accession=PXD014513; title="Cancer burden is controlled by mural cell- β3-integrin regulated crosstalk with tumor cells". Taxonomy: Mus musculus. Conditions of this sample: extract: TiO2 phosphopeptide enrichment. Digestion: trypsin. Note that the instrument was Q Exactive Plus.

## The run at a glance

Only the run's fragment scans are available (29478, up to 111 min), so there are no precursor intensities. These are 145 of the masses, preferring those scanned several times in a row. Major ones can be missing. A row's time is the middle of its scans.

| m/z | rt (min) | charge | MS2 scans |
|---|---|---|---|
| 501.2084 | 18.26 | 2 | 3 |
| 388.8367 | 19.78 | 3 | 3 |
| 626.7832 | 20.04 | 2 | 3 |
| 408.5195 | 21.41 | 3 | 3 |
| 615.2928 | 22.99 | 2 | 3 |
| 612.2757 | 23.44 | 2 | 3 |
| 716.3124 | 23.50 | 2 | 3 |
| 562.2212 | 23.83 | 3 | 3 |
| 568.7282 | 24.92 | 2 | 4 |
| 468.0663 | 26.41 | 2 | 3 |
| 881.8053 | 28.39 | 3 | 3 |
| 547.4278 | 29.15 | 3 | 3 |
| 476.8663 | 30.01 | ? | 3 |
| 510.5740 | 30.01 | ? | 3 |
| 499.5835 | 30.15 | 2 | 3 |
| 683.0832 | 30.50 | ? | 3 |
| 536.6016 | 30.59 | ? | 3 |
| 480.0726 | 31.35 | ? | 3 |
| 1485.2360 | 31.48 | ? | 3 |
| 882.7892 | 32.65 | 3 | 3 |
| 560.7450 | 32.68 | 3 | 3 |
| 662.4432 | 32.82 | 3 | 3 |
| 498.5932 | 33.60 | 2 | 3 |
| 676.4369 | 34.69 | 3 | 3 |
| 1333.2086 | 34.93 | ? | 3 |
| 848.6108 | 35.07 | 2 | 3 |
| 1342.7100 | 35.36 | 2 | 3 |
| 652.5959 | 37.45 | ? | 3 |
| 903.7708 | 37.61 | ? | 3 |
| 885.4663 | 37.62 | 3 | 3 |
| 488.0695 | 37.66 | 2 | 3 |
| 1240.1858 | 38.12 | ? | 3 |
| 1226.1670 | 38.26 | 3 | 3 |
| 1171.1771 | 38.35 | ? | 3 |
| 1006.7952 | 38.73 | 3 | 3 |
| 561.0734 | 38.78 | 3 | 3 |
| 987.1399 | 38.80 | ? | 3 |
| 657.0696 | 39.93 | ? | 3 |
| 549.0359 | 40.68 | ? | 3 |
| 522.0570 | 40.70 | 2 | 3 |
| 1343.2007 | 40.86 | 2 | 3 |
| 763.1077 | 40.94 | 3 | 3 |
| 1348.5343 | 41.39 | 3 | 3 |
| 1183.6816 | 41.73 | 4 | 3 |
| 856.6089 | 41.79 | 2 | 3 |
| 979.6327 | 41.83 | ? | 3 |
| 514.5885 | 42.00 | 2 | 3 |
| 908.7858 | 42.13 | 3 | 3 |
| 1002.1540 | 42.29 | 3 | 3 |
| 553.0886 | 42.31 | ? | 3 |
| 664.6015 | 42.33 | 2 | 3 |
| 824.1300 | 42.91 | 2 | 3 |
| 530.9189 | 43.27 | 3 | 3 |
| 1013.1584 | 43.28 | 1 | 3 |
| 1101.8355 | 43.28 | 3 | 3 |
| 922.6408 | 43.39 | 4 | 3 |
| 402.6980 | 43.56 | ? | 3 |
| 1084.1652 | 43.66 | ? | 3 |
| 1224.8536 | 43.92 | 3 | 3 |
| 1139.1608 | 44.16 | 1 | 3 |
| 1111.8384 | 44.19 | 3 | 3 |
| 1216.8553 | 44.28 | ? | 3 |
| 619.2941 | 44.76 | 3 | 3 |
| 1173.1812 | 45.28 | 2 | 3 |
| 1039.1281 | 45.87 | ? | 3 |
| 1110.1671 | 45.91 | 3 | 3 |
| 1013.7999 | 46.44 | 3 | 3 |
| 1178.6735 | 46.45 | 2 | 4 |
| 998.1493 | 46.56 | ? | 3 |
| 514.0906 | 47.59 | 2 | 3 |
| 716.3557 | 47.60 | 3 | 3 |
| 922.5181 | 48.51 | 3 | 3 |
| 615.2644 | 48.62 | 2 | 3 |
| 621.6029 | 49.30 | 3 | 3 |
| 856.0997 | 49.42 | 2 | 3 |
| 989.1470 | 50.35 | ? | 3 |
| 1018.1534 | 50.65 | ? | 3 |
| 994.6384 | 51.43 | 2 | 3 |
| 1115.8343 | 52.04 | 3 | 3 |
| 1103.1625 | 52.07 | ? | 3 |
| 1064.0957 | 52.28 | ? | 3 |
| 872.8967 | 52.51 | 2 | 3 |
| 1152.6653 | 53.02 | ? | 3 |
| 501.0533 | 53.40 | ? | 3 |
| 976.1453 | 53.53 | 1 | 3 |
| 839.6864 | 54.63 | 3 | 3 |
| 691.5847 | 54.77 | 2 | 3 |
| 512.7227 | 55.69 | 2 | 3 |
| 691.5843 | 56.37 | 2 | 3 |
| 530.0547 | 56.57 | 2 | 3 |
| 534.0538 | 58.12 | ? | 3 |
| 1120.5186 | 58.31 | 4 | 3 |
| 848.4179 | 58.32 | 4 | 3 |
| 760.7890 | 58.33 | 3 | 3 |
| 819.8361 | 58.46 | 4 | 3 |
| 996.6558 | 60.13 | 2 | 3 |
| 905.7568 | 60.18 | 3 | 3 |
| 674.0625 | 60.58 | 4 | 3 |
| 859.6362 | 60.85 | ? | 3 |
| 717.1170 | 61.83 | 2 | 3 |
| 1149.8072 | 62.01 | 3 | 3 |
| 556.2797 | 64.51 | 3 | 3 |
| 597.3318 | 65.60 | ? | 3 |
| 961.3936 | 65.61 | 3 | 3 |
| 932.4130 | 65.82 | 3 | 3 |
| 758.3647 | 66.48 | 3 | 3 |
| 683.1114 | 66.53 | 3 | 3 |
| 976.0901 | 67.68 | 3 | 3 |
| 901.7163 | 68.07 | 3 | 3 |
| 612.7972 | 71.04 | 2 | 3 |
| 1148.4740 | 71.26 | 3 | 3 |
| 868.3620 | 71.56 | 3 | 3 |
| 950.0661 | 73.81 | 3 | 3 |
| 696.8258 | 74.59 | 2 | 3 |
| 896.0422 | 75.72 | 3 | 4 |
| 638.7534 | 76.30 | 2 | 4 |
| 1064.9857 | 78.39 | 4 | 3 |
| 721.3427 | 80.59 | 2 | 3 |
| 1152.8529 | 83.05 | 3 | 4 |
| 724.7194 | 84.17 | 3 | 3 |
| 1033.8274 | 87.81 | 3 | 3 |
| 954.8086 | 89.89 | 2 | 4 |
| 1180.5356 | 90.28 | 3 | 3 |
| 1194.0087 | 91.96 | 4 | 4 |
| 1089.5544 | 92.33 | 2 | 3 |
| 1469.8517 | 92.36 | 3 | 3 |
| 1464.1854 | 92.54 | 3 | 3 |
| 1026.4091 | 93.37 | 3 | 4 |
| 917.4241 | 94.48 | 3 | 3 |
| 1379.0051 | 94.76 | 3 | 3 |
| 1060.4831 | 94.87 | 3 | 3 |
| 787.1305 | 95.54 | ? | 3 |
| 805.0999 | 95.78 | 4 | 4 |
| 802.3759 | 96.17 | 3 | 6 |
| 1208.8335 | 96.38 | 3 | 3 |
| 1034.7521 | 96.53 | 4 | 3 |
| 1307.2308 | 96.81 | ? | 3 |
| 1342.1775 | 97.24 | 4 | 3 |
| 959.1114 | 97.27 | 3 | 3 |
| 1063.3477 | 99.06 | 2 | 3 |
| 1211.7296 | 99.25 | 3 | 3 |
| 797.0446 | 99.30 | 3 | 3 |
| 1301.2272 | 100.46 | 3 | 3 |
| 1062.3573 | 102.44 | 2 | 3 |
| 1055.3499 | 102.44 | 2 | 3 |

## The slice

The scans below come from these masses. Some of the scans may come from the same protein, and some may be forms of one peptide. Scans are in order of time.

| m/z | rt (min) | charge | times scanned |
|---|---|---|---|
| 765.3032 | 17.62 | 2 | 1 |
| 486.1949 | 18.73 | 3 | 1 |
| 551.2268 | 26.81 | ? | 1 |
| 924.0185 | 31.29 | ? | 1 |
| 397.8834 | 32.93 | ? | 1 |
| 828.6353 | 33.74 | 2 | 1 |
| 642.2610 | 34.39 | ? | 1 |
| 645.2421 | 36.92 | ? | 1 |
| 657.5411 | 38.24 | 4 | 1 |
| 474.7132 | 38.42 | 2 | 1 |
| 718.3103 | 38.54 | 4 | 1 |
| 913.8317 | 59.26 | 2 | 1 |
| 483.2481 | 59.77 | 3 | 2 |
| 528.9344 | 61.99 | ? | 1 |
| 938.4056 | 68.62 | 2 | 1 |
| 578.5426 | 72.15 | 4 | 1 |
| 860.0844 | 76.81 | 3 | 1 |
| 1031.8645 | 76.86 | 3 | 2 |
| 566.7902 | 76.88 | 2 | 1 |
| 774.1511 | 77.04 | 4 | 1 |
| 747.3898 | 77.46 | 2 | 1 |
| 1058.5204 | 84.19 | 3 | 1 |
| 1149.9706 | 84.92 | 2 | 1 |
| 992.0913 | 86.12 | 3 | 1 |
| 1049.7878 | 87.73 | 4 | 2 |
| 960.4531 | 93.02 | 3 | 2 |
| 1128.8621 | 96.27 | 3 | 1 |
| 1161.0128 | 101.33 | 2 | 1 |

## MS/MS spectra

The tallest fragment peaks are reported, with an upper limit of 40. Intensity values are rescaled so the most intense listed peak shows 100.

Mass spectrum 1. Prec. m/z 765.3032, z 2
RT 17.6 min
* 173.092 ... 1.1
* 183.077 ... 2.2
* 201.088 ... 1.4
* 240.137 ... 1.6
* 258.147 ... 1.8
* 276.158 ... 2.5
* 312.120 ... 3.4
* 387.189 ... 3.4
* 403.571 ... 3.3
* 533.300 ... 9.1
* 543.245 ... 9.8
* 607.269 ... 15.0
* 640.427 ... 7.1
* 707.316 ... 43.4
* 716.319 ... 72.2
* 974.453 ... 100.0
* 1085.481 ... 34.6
Fragment annotation: nothing assigned
Shortlist: unassigned

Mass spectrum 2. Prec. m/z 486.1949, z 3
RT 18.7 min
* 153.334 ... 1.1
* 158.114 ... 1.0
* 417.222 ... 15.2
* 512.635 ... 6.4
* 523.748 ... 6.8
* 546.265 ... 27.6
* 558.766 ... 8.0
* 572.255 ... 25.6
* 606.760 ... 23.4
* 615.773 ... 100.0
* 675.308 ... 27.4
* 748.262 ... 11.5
Fragment annotation: {"417.222": "y4+", "523.748": "y10++", "546.265": "y5+", "615.773": "y12-H3PO4++", "675.308": "y6+"}
Shortlist:
- GADS(+79.97)GGEKEEGANR	90%

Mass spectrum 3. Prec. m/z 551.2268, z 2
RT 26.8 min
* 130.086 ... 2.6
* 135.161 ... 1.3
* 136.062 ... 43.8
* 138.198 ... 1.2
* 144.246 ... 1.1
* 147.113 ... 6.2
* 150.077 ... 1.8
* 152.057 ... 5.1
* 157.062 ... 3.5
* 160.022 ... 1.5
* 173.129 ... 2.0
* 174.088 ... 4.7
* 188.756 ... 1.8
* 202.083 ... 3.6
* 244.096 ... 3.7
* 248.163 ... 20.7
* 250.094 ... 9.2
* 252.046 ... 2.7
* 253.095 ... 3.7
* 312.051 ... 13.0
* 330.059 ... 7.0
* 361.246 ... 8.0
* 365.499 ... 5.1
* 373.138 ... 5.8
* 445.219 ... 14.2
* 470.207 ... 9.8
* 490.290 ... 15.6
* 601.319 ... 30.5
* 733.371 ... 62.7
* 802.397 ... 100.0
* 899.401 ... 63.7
Fragment annotation: {"130.086": "y1-NH3+", "147.113": "y1+", "174.088": "a2+", "202.083": "b2+", "248.163": "y2+", "361.246": "y3+", "373.138": "int(NEE)", "445.219": "y8-H3PO4++", "490.290": "y4+", "601.319": "y5-H2O+", "733.371": "y6+", "802.397": "y7-H3PO4+"}
Shortlist:
- NSS(+79.97)NEELTK	98%

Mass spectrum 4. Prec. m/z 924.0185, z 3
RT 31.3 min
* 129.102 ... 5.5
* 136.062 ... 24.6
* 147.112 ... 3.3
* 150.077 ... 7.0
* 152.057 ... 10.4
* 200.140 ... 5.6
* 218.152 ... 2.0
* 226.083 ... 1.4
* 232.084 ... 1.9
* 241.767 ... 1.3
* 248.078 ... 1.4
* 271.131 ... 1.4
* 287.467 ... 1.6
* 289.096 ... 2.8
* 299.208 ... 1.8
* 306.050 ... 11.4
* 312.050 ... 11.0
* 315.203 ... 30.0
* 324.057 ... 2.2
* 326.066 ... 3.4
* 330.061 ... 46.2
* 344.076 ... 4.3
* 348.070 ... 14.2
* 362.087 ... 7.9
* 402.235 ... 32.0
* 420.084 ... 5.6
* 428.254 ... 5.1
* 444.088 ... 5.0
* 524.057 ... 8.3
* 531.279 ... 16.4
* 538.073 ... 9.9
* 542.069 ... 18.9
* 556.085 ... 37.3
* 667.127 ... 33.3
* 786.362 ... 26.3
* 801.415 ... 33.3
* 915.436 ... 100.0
Fragment annotation: {"129.102": "y1-H2O+", "147.112": "y1+", "200.140": "b2+", "218.152": "y2+", "289.096": "int(C(+57.02)Q)", "299.208": "b3+", "315.203": "y3+", "402.235": "y4+", "428.254": "b4+", "531.279": "y5+", "786.362": "y8-H3PO4+", "801.415": "b9+"}
Shortlist:
- AKVEGSTGANC(+57.02)QEES(+79.97)EES(+79.97)GEESPAK	75%
- AKVEGS(+79.97)TGANC(+57.02)QEESEES(+79.97)GEESPAK	10%
Positional isomers that this scan does not fully resolve.

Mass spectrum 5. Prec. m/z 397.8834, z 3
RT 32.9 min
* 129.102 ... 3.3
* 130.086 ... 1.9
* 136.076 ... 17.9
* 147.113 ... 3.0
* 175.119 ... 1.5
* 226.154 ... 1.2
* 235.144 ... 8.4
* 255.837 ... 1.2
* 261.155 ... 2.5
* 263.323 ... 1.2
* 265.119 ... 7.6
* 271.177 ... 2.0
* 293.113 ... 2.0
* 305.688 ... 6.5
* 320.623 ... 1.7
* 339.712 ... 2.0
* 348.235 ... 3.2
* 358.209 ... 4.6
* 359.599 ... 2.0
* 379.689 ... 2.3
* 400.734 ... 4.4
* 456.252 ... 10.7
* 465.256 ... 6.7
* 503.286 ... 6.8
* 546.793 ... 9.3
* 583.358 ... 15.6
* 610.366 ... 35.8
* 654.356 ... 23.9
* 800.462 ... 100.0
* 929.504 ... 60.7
Fragment annotation: {"129.102": "y1-H2O+", "130.086": "y1-NH3+", "136.076": "imm(Y)", "147.113": "y1+", "235.144": "a2+", "265.119": "int(YE-CO)", "293.113": "int(YE)", "400.734": "y7++", "456.252": "y8-H2O++", "465.256": "y8++", "800.462": "y7+", "929.504": "y8+"}
Shortlist:
- VYEGERPLTK	85%

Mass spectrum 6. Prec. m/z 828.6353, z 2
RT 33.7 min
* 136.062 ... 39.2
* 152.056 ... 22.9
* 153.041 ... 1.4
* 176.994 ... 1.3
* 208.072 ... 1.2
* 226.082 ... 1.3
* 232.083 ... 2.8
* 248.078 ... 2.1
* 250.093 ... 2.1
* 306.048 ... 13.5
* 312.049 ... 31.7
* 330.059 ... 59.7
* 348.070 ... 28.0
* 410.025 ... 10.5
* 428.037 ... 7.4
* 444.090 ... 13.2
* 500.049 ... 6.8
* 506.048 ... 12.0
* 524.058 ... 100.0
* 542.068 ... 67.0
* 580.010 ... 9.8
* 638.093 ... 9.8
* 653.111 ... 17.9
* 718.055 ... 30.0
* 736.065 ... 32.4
Fragment annotation: nothing assigned
Shortlist: no peptide assigned

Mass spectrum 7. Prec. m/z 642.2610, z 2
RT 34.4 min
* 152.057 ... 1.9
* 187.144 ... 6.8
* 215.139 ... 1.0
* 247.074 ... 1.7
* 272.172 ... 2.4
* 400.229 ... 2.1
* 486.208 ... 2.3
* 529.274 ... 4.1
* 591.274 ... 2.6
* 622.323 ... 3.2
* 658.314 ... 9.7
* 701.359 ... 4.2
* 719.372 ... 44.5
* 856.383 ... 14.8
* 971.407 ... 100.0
Fragment annotation: {"187.144": "a2+", "215.139": "b2+", "272.172": "y2+", "400.229": "y3+", "486.208": "y8-H3PO4++", "529.274": "y4+", "658.314": "y5+", "856.383": "y7-H3PO4+", "971.407": "y8-H3PO4+"}
Shortlist:
- TLDS(+79.97)EEEQPR	99%

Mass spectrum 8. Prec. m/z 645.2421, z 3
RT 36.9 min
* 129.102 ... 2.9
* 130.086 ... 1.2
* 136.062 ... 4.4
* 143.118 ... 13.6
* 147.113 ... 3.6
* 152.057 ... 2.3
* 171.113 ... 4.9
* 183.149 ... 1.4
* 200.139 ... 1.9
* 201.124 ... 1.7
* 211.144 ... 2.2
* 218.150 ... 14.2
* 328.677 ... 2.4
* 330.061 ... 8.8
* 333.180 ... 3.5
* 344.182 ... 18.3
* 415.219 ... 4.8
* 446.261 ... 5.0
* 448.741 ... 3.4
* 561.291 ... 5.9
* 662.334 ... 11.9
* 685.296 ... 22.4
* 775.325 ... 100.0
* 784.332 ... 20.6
Fragment annotation: {"129.102": "y1-H2O+", "130.086": "y1-NH3+", "143.118": "a2+", "147.113": "y1+", "171.113": "b2+", "200.139": "y2-H2O+", "201.124": "y2-NH3+", "218.150": "y2+", "333.180": "y3+", "446.261": "y4+", "561.291": "y5+", "662.334": "y6+", "685.296": "y12-H3PO4++"}
Shortlist:
- AVES(+79.97)T(+79.97)DEDHQTDLDAK	95%

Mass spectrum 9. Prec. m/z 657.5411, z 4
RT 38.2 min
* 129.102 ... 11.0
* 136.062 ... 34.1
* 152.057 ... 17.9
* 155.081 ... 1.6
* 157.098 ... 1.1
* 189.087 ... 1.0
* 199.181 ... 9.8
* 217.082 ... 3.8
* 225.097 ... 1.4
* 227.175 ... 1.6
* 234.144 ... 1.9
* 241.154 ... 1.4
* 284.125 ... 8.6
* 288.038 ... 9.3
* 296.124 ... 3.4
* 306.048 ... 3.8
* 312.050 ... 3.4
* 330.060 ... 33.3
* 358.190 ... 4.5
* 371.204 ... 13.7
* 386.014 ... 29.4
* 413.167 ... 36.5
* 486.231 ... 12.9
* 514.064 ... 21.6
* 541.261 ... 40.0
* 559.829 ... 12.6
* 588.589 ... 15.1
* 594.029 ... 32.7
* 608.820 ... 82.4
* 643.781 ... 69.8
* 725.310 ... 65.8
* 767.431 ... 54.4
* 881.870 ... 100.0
Fragment annotation: {"129.102": "y1-H2O+", "155.081": "int(PG)", "189.087": "int(SE-CO)", "199.181": "a2+", "217.082": "int(SE)", "225.097": "int(HS)", "227.175": "b2+", "234.144": "y2+", "284.125": "int(PGE)", "358.190": "y6++", "371.204": "y3+", "413.167": "int(PGEE)", "486.231": "y4+", "643.781": "y11-H3PO4++", "725.310": "y12-H3PO4++", "767.431": "b7+", "881.870": "y15-H3PO4++"}
Shortlist:
- LLKPGEEPSEYT(+79.97)DEEDTKDHSK	80%
- LLKPGEEPSEYTDEEDT(+79.97)KDHSK	5%
Positional isomers that this scan does not fully resolve.

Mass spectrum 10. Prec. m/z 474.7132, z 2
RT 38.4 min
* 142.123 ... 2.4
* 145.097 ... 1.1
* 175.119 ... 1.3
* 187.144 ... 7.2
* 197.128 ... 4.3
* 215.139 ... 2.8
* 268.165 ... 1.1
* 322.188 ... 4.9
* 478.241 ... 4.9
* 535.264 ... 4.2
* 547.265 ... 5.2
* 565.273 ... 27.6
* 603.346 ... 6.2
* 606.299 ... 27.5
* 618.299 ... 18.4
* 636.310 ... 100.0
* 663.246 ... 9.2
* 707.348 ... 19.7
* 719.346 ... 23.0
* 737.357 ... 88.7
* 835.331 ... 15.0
Fragment annotation: {"175.119": "y1+", "187.144": "a2+", "197.128": "b2-H2O+", "215.139": "b2+", "268.165": "b3-H2O+", "322.188": "y2+", "478.241": "y4-H3PO4+", "565.273": "y5-H3PO4+", "636.310": "y6-H3PO4+", "663.246": "y5+", "737.357": "y7-H3PO4+", "835.331": "y7+"}
Shortlist:
- ITASSS(+79.97)FR	45%
- ITASS(+79.97)SFR	40%
- ITAS(+79.97)SSFR	15%
Positional isomers that this scan does not fully resolve.

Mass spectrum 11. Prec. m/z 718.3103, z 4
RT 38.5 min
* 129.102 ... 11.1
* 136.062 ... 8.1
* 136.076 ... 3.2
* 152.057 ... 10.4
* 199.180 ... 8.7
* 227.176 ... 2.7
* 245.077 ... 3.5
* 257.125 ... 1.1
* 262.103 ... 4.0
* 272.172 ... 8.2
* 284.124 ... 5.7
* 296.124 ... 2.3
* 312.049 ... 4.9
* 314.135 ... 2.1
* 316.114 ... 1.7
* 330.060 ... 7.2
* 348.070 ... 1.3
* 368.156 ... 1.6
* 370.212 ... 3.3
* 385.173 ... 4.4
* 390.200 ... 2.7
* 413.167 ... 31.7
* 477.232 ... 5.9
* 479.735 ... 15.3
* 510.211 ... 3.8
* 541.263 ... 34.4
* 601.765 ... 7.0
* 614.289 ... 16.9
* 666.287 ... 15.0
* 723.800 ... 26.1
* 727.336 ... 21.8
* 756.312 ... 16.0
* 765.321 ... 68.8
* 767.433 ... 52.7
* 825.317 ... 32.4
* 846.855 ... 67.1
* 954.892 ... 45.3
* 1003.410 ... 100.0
Fragment annotation: {"136.076": "imm(Y)", "199.180": "a2+", "227.176": "b2+", "245.077": "y2-NH3+", "262.103": "y2+", "284.124": "int(PGE)", "296.124": "int(EPS-H2O)", "314.135": "int(EPS)", "316.114": "int(GEE)", "390.200": "y3+", "413.167": "int(PGEE)", "477.232": "y4+", "479.735": "y8++", "601.765": "y10++", "614.289": "y5+", "666.287": "y11++", "723.800": "y12++", "765.321": "y13-H3PO4++", "767.433": "b7+", "846.855": "y14-H3PO4++", "954.892": "y16-H3PO4++", "1003.410": "y17-H3PO4++"}
Shortlist:
- LLKPGEEPSEYT(+79.97)DEEDTKDHSKQD	85%
- LLKPGEEPS(+79.97)EYTDEEDTKDHSKQD	10%
Positional isomers that this scan does not fully resolve.

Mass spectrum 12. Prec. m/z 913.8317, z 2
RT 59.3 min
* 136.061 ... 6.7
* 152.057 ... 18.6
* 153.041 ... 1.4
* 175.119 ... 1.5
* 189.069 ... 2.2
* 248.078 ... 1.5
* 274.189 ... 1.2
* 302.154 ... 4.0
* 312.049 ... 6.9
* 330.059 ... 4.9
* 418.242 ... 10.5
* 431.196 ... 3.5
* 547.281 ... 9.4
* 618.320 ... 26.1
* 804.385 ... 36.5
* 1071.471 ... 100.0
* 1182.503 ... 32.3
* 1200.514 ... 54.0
Fragment annotation: {"175.119": "y1+", "189.069": "b2+", "274.189": "y2+", "302.154": "b3+", "418.242": "y4+", "431.196": "b4+", "547.281": "y5+", "618.320": "y6+", "804.385": "y8+"}
Shortlist:
- MGLEES(+79.97)S(+79.97)EGEAEGSVR	99%

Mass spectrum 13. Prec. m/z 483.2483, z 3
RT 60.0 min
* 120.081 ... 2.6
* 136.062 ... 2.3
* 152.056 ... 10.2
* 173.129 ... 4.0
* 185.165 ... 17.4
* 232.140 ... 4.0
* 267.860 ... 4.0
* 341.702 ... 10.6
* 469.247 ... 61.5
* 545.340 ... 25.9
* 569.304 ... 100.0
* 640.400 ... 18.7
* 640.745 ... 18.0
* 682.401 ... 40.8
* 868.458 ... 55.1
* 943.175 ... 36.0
Fragment annotation: {"185.165": "a2+", "232.140": "y2+", "341.702": "y6++", "469.247": "y9-H3PO4++", "545.340": "y5+", "569.304": "y11-H3PO4++", "682.401": "y6+", "868.458": "y8+"}
Shortlist:
- VISLS(+79.97)GEHSIIGR	75%
- VIS(+79.97)LSGEHSIIGR	25%
Positional isomers that this scan does not fully resolve.

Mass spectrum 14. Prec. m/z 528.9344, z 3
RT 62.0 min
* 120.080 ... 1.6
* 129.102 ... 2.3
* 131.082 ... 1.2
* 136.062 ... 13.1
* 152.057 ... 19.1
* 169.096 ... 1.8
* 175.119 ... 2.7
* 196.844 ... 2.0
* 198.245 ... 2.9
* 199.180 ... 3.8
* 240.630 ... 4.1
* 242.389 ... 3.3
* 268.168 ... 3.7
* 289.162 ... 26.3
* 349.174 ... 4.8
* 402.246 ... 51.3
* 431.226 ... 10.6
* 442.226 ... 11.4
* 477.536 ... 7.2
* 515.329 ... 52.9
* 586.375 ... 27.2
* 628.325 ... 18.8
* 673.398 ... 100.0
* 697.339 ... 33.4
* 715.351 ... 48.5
Fragment annotation: {"169.096": "int(PA)", "175.119": "y1+", "289.162": "y3+", "402.246": "y4+", "515.329": "y5+", "628.325": "b6-H3PO4+", "673.398": "y7+", "715.351": "b7-H3PO4+"}
Shortlist:
- YRPAS(+79.97)ASVSALIGGR	90%
- YRPASAS(+79.97)VSALIGGR	10%
Positional isomers that this scan does not fully resolve.

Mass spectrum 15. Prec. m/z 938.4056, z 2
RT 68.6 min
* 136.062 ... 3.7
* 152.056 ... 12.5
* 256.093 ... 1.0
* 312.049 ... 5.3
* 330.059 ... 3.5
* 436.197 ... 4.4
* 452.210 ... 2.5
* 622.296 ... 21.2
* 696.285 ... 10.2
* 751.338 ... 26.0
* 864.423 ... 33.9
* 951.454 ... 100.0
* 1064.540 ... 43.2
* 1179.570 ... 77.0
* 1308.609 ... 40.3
Fragment annotation: {"436.197": "y3+", "622.296": "y5+", "751.338": "y6+", "864.423": "y7+", "951.454": "y8+", "1064.540": "y9+", "1179.570": "y10+", "1308.609": "y11+"}
Shortlist:
- LTS(+79.97)DAEDLSLESVC(+57.02)TR	60%
- LT(+79.97)SDAEDLSLESVC(+57.02)TR	40%
Positional isomers that this scan does not fully resolve.

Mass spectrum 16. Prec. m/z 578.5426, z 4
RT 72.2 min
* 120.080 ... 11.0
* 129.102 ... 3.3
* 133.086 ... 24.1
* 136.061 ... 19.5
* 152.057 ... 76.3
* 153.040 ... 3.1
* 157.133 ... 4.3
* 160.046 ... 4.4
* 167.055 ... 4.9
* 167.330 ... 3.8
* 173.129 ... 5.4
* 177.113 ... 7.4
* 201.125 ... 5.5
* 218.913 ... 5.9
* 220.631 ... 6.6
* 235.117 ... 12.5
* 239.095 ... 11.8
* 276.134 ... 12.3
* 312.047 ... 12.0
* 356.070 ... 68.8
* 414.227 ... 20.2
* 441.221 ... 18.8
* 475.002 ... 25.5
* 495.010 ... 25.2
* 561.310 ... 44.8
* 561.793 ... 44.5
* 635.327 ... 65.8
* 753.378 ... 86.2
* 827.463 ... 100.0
Fragment annotation: {"120.080": "imm(F)", "129.102": "y1-H2O+", "157.133": "a2+", "276.134": "int(FGA)", "441.221": "y7++", "561.793": "y10++", "635.327": "y11++", "753.378": "y6+"}
Shortlist:
- ALRPPSS(+79.97)PGVFGALQSFKEDK	50%
- ALRPPS(+79.97)SPGVFGALQSFKEDK	10%
Positional isomers that this scan does not fully resolve.

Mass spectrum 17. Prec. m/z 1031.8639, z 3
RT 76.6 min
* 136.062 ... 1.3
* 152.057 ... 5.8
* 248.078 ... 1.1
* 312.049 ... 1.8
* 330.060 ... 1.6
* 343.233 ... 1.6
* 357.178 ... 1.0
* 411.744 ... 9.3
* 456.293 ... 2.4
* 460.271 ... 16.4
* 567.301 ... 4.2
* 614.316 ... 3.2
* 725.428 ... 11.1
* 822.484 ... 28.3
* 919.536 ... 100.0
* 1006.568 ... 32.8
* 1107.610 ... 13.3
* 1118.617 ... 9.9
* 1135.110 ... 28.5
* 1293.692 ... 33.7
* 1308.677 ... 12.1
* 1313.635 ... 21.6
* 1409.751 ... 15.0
Fragment annotation: {"357.178": "int(INE)", "411.744": "y8++", "456.293": "y4+", "460.271": "y9++", "614.316": "b6+", "725.428": "y7+", "822.484": "y8+", "919.536": "y9+", "1006.568": "y10+", "1107.610": "y11+", "1135.110": "y22-H3PO4++", "1293.692": "b12-H3PO4+", "1308.677": "y13+", "1409.751": "y14+"}
Shortlist:
- LSGINEIPRPFS(+79.97)PPVTSNTSPPPTAPLAR	85%

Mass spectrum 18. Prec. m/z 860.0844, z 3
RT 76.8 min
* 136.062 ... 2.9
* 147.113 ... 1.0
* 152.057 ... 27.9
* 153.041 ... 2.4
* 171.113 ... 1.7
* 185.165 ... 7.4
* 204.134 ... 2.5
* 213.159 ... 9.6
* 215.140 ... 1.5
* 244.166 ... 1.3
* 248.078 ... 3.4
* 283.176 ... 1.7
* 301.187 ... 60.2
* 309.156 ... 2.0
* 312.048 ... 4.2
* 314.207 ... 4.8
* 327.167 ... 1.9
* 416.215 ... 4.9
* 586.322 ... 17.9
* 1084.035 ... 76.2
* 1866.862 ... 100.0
Fragment annotation: {"147.113": "y1+", "171.113": "int(GL)", "185.165": "a2+", "204.134": "y2+", "213.159": "b2+", "215.140": "int(LT)", "283.176": "y3-H2O+", "301.187": "y3+", "309.156": "int(PTQ-H2O)", "314.207": "b3+", "327.167": "int(PTQ)", "416.215": "y4+", "586.322": "y6+", "1084.035": "y20-H3PO4++"}
Shortlist:
- VLTPTQVMNRPSSIS(+79.97)WDGLDPGK	35%
- VLTPTQVMNRPSS(+79.97)ISWDGLDPGK	25%
- VLTPTQVMNRPS(+79.97)SISWDGLDPGK	20%
- VLTPT(+79.97)QVMNRPSSISWDGLDPGK	5%
Positional isomers that this scan does not fully resolve.

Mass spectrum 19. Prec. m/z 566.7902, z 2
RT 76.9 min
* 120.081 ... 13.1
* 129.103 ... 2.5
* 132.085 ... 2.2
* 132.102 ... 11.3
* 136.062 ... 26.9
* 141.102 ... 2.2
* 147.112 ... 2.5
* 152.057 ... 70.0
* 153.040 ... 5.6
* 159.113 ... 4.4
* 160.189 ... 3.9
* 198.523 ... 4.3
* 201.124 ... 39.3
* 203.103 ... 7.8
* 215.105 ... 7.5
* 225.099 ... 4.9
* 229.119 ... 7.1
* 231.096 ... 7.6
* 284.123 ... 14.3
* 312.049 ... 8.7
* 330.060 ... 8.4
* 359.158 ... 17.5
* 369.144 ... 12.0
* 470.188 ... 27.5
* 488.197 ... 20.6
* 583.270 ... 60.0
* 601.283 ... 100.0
Fragment annotation: nothing assigned
Shortlist: no confident match

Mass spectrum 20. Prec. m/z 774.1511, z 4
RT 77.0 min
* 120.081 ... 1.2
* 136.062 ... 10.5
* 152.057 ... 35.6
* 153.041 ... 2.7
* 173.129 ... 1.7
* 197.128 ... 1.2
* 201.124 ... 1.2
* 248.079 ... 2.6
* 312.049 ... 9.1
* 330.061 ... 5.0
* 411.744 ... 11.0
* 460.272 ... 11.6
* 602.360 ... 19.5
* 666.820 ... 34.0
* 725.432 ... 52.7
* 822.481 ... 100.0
Fragment annotation: {"120.081": "imm(F)", "173.129": "a2+", "197.128": "int(PV)", "201.124": "b2+", "411.744": "y8++", "460.272": "y9++", "725.432": "y7+", "822.481": "y8+"}
Shortlist:
- LSGINEIPRPFS(+79.97)PPVTSNTSPPPTAPLAR	30%
- LSGINEIPRPFSPPVTSNTS(+79.97)PPPTAPLAR	15%
Positional isomers that this scan does not fully resolve.

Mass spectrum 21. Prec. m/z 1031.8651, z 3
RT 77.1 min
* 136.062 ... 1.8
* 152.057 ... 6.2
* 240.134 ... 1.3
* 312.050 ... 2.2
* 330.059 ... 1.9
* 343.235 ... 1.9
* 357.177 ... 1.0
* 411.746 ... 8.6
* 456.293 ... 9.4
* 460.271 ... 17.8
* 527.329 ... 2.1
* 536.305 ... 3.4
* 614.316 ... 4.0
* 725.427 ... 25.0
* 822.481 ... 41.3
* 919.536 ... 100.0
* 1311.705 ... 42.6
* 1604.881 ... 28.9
Same precursor as scan 17. A modification may sit on another residue here, which would move the fragments between the two sites. Recurring here: that scan's b6+, y4+, y7+, y8+, y8++, y9+ and y9++.
Fragment annotation: {"240.134": "b3-H2O+", "357.177": "int(INE)", "411.746": "y8++", "456.293": "y4+", "460.271": "y9++", "527.329": "y5+", "614.316": "b6+", "725.427": "y7+", "822.481": "y8+", "919.536": "y9+", "1311.705": "b12+", "1604.881": "b15+"}
Shortlist:
- LSGINEIPRPFSPPVTSNTS(+79.97)PPPTAPLAR	55%
- LSGINEIPRPFSPPVTS(+79.97)NTSPPPTAPLAR	20%
- LSGINEIPRPFSPPVTSNT(+79.97)SPPPTAPLAR	5%
Positional isomers that this scan does not fully resolve.

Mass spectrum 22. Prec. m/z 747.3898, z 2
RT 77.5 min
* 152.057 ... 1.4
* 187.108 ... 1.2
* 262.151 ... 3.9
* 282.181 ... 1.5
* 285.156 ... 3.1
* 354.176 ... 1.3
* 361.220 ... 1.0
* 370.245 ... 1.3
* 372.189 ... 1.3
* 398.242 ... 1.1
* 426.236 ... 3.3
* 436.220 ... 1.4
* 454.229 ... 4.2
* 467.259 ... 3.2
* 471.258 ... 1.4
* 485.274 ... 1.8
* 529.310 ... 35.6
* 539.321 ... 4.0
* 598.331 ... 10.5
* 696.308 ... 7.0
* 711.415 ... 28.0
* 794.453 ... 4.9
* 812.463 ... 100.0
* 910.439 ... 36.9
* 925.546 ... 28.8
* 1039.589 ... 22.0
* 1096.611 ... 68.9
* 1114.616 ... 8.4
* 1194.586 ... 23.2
Fragment annotation: {"187.108": "b2+", "262.151": "y2+", "282.181": "b3-H2O+", "285.156": "int(IGN)", "361.220": "y3+", "372.189": "int(SIGN)", "398.242": "int(IGNI)", "454.229": "b5-NH3+", "471.258": "b5+", "529.310": "y5+", "598.331": "y6-H3PO4+", "696.308": "y6+", "711.415": "y7-H3PO4+", "812.463": "y8-H3PO4+", "910.439": "y8+", "925.546": "y9-H3PO4+", "1039.589": "y10-H3PO4+", "1096.611": "y11-H3PO4+", "1194.586": "y11+"}
Shortlist:
- VSIGNITLS(+79.97)PAVSR	99%

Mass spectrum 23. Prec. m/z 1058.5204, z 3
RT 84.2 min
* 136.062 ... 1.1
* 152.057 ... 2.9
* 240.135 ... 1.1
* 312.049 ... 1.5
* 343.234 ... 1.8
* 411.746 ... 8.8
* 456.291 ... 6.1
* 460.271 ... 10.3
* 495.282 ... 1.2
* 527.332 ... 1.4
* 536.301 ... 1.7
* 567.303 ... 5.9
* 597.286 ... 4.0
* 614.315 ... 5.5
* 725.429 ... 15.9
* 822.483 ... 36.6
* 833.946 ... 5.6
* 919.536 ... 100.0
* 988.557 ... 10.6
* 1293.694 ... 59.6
Against scan 17, the neutral mass is about 79.97 Da heavier. The peaks in common include scan 17's b6+, y4+, y7+, y8+, y8++, y9+ and y9++.
Fragment annotation: {"240.135": "b3-H2O+", "411.746": "y8++", "456.291": "y4+", "460.271": "y9++", "527.332": "y5+", "597.286": "b6-NH3+", "614.315": "b6+", "725.429": "y7+", "822.483": "y8+", "919.536": "y9+", "988.557": "y10-H3PO4+", "1293.694": "b12-H3PO4+"}
Shortlist:
- LSGINEIPRPFS(+79.97)PPVTSNTS(+79.97)PPPTAPLAR	65%
- LSGINEIPRPFSPPVTS(+79.97)NTS(+79.97)PPPTAPLAR	5%
- LSGINEIPRPFS(+79.97)PPVTS(+79.97)NTSPPPTAPLAR	5%
Positional isomers that this scan does not fully resolve.

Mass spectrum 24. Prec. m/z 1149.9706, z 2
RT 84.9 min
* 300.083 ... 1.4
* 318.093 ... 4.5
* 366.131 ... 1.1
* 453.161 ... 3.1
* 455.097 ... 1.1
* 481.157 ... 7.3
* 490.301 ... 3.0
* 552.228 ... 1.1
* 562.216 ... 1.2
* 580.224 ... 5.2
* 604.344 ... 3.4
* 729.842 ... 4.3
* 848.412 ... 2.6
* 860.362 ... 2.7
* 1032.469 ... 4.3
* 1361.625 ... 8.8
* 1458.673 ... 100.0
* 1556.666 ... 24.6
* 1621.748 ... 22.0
Fragment annotation: {"300.083": "b3-H2O+", "318.093": "b3+", "366.131": "int(SDY)", "453.161": "a4+", "481.157": "b4+", "490.301": "y4+", "552.228": "a5+", "562.216": "b5-H2O+", "580.224": "b5+", "604.344": "y5+", "729.842": "y13-H3PO4++", "848.412": "y7+", "860.362": "y14++", "1032.469": "y9-H3PO4+", "1361.625": "y12-H3PO4+", "1458.673": "y13-H3PO4+", "1621.748": "y14-H3PO4+"}
Shortlist:
- DSDYVYPSLES(+79.97)DEDNPVFK	75%
- DSDYVYPS(+79.97)LESDEDNPVFK	20%
Positional isomers that this scan does not fully resolve.

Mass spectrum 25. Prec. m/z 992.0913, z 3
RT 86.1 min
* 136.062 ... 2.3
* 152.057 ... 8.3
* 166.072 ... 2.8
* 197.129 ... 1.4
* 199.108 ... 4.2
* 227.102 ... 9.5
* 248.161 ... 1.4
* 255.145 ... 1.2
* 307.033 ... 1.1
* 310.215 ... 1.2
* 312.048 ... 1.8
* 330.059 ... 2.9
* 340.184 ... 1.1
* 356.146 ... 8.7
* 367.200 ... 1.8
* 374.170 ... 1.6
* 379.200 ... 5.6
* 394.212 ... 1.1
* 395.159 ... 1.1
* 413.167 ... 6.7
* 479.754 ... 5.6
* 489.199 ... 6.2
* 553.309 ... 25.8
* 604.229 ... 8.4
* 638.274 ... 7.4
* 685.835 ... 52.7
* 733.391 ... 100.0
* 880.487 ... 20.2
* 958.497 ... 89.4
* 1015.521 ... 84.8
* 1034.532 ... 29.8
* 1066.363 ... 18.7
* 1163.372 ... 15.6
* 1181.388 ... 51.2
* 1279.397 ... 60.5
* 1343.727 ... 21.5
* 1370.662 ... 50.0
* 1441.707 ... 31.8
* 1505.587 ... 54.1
Fragment annotation: {"197.129": "int(VP)", "199.108": "int(PE-CO)", "227.102": "int(PE)", "248.161": "y2+", "340.184": "int(LPE)", "356.146": "int(PEE)", "367.200": "y7++", "374.170": "int(PEF)", "379.200": "y3+", "413.167": "int(PEEG)", "479.754": "y10++", "489.199": "int(PEFD)", "604.229": "int(PEFDD)", "685.835": "y14++", "733.391": "y7+", "958.497": "y10+", "1015.521": "y11+", "1370.662": "y14+"}
Shortlist:
- LLPEFDDSDY(+79.97)DDVPEEGPGAPASVMTK	35%
- LLPEFDDS(+79.97)DYDDVPEEGPGAPASVMTK	25%
Positional isomers that this scan does not fully resolve.

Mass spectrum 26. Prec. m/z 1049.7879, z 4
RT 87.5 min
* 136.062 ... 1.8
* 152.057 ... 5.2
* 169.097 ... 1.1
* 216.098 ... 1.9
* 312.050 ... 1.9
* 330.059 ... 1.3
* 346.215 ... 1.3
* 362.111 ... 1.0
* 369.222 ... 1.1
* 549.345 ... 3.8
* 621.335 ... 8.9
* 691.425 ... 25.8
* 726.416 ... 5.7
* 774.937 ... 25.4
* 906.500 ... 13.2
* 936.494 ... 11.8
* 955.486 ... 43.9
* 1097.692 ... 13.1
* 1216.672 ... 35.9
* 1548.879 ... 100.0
Fragment annotation: {"169.097": "int(PA)", "216.098": "b2+", "346.215": "y6++", "362.111": "int(PPS(+79.97))", "369.222": "y3+", "549.345": "y10++", "621.335": "int(PQGPLQ)", "691.425": "y6+", "726.416": "y13++", "774.937": "y14++", "906.500": "y17-H3PO4++", "955.486": "y17++", "1097.692": "y10+", "1216.672": "y23-H3PO4++", "1548.879": "y14+"}
Shortlist:
- SQPEPAETPSTLLPAFPQGPLQPPS(+79.97)PPPC(+57.02)PPVIPPKPPR	60%

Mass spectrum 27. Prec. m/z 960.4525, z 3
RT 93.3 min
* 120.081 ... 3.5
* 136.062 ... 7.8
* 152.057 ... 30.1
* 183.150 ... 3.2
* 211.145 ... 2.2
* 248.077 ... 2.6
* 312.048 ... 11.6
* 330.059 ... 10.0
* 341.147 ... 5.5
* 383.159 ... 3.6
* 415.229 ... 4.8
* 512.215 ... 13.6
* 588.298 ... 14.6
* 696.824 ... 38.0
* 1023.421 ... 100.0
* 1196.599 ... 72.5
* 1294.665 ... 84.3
Fragment annotation: nothing assigned
Shortlist: none found

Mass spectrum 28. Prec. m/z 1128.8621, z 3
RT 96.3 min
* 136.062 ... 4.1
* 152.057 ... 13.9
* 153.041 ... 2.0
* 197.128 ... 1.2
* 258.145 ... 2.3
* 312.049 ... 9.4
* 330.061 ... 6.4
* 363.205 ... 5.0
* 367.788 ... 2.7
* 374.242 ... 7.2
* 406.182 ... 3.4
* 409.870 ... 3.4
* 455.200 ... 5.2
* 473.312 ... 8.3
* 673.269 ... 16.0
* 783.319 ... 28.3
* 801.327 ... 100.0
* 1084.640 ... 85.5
Fragment annotation: {"197.128": "int(PV)", "258.145": "y2-NH3+", "374.242": "y3+", "455.200": "int(PPME)", "473.312": "y4+", "673.269": "b6+", "783.319": "b7-H2O+", "801.327": "b7+", "1084.640": "y10+"}
Shortlist:
- SPPMEMQPPVS(+79.97)PQQSEC(+57.02)NPVGALQELVVQK	50%
- SPPMEMQPPVSPQQS(+79.97)EC(+57.02)NPVGALQELVVQK	10%
Positional isomers that this scan does not fully resolve.

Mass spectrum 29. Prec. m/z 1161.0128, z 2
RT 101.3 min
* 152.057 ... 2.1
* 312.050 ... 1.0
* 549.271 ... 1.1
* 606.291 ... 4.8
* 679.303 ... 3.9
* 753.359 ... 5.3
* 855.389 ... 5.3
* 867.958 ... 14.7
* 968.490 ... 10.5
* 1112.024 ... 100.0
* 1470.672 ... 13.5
Fragment annotation: nothing assigned
Shortlist: unidentified

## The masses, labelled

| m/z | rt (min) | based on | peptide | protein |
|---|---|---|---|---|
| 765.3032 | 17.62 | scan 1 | unknown | - |
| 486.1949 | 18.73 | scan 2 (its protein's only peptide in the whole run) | GADS(+79.97)GGEKEEGANR | Pbdc1 (rests on one peptide) |
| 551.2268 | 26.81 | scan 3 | NSS(+79.97)NEELTK | Fcho2 |
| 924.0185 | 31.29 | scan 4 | AKVEGSTGANC(+57.02)QEES(+79.97)EES(+79.97)GEESPAK (site uncertain) | Hirip3 |
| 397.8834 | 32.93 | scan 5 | VYEGERPLTK | Hspa5 |
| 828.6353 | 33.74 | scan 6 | unknown | - |
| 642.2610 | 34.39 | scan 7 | TLDS(+79.97)EEEQPR | Hirip3 |
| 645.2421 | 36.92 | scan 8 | AVES(+79.97)T(+79.97)DEDHQTDLDAK | Hirip3 |
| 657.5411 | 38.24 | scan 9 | LLKPGEEPSEYT(+79.97)DEEDTKDHSK (site uncertain) | Pgrmc2 |
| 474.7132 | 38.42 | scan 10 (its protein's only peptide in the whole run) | ITASSS(+79.97)FR (site uncertain) | Sh3gl1 (rests on one peptide) |
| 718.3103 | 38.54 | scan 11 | LLKPGEEPSEYT(+79.97)DEEDTKDHSKQD (site uncertain) | Pgrmc2 |
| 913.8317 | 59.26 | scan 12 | MGLEES(+79.97)S(+79.97)EGEAEGSVR | Hirip3 |
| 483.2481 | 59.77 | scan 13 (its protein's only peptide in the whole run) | VISLS(+79.97)GEHSIIGR (site uncertain) | Sod1 (rests on one peptide) |
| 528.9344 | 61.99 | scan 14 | YRPAS(+79.97)ASVSALIGGR (site uncertain) | Crk |
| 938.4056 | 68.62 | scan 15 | LTS(+79.97)DAEDLSLESVC(+57.02)TR (site uncertain) | Brwd1 |
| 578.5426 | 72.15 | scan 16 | ALRPPSS(+79.97)PGVFGALQSFKEDK (uncertain) | Phf2, if the peptide is right |
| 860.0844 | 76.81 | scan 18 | VLTPTQVMNRPSSIS(+79.97)WDGLDPGK (site uncertain) | Pebp1 |
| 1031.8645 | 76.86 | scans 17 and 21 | LSGINEIPRPFS(+79.97)PPVTSNTSPPPTAPLAR | Fcho2 |
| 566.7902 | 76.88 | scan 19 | unknown | - |
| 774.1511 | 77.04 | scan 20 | LSGINEIPRPFS(+79.97)PPVTSNTSPPPTAPLAR (only a guess) | Fcho2, if the peptide is right |
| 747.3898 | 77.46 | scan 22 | VSIGNITLS(+79.97)PAVSR | Fcho2 |
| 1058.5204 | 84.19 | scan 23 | LSGINEIPRPFS(+79.97)PPVTSNTS(+79.97)PPPTAPLAR (uncertain) | Fcho2, if the peptide is right |
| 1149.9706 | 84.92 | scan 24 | DSDYVYPSLES(+79.97)DEDNPVFK (site uncertain) | Phf2 |
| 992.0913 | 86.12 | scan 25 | LLPEFDDSDY(+79.97)DDVPEEGPGAPASVMTK (only a guess) | Arap1, if the peptide is right |
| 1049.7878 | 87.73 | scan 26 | SQPEPAETPSTLLPAFPQGPLQPPS(+79.97)PPPC(+57.02)PPVIPPKPPR (uncertain) | Arap1, if the peptide is right |
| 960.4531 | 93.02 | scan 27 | unknown | - |
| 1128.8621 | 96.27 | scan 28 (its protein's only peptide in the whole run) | SPPMEMQPPVS(+79.97)PQQSEC(+57.02)NPVGALQELVVQK (only a guess) | Tarbp2, if the peptide is right (rests on one peptide) |
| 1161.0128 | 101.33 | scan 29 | unknown | - |

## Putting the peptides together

- Scans 3, 17, 21 and 22: 3 peptides of F-BAR domain only protein 2 (Fcho2, Q3UQN2). These scans cover residues 379-392, 401-409 and 476-504 of its 809 residues. Scans 20 and 23 may belong here too.
- Scans 4, 7, 8 and 12: 4 peptides of HIRA-interacting protein 3 (Hirip3, Q8BLH7). These scans cover residues 131-162, 217-241 and 572-581 of its 601 residues.
- Scans 9 and 11: 2 peptides of Membrane-associated progesterone receptor component 2 (Pgrmc2, Q80UU9). These scans cover residues 194-217 of its 217 residues.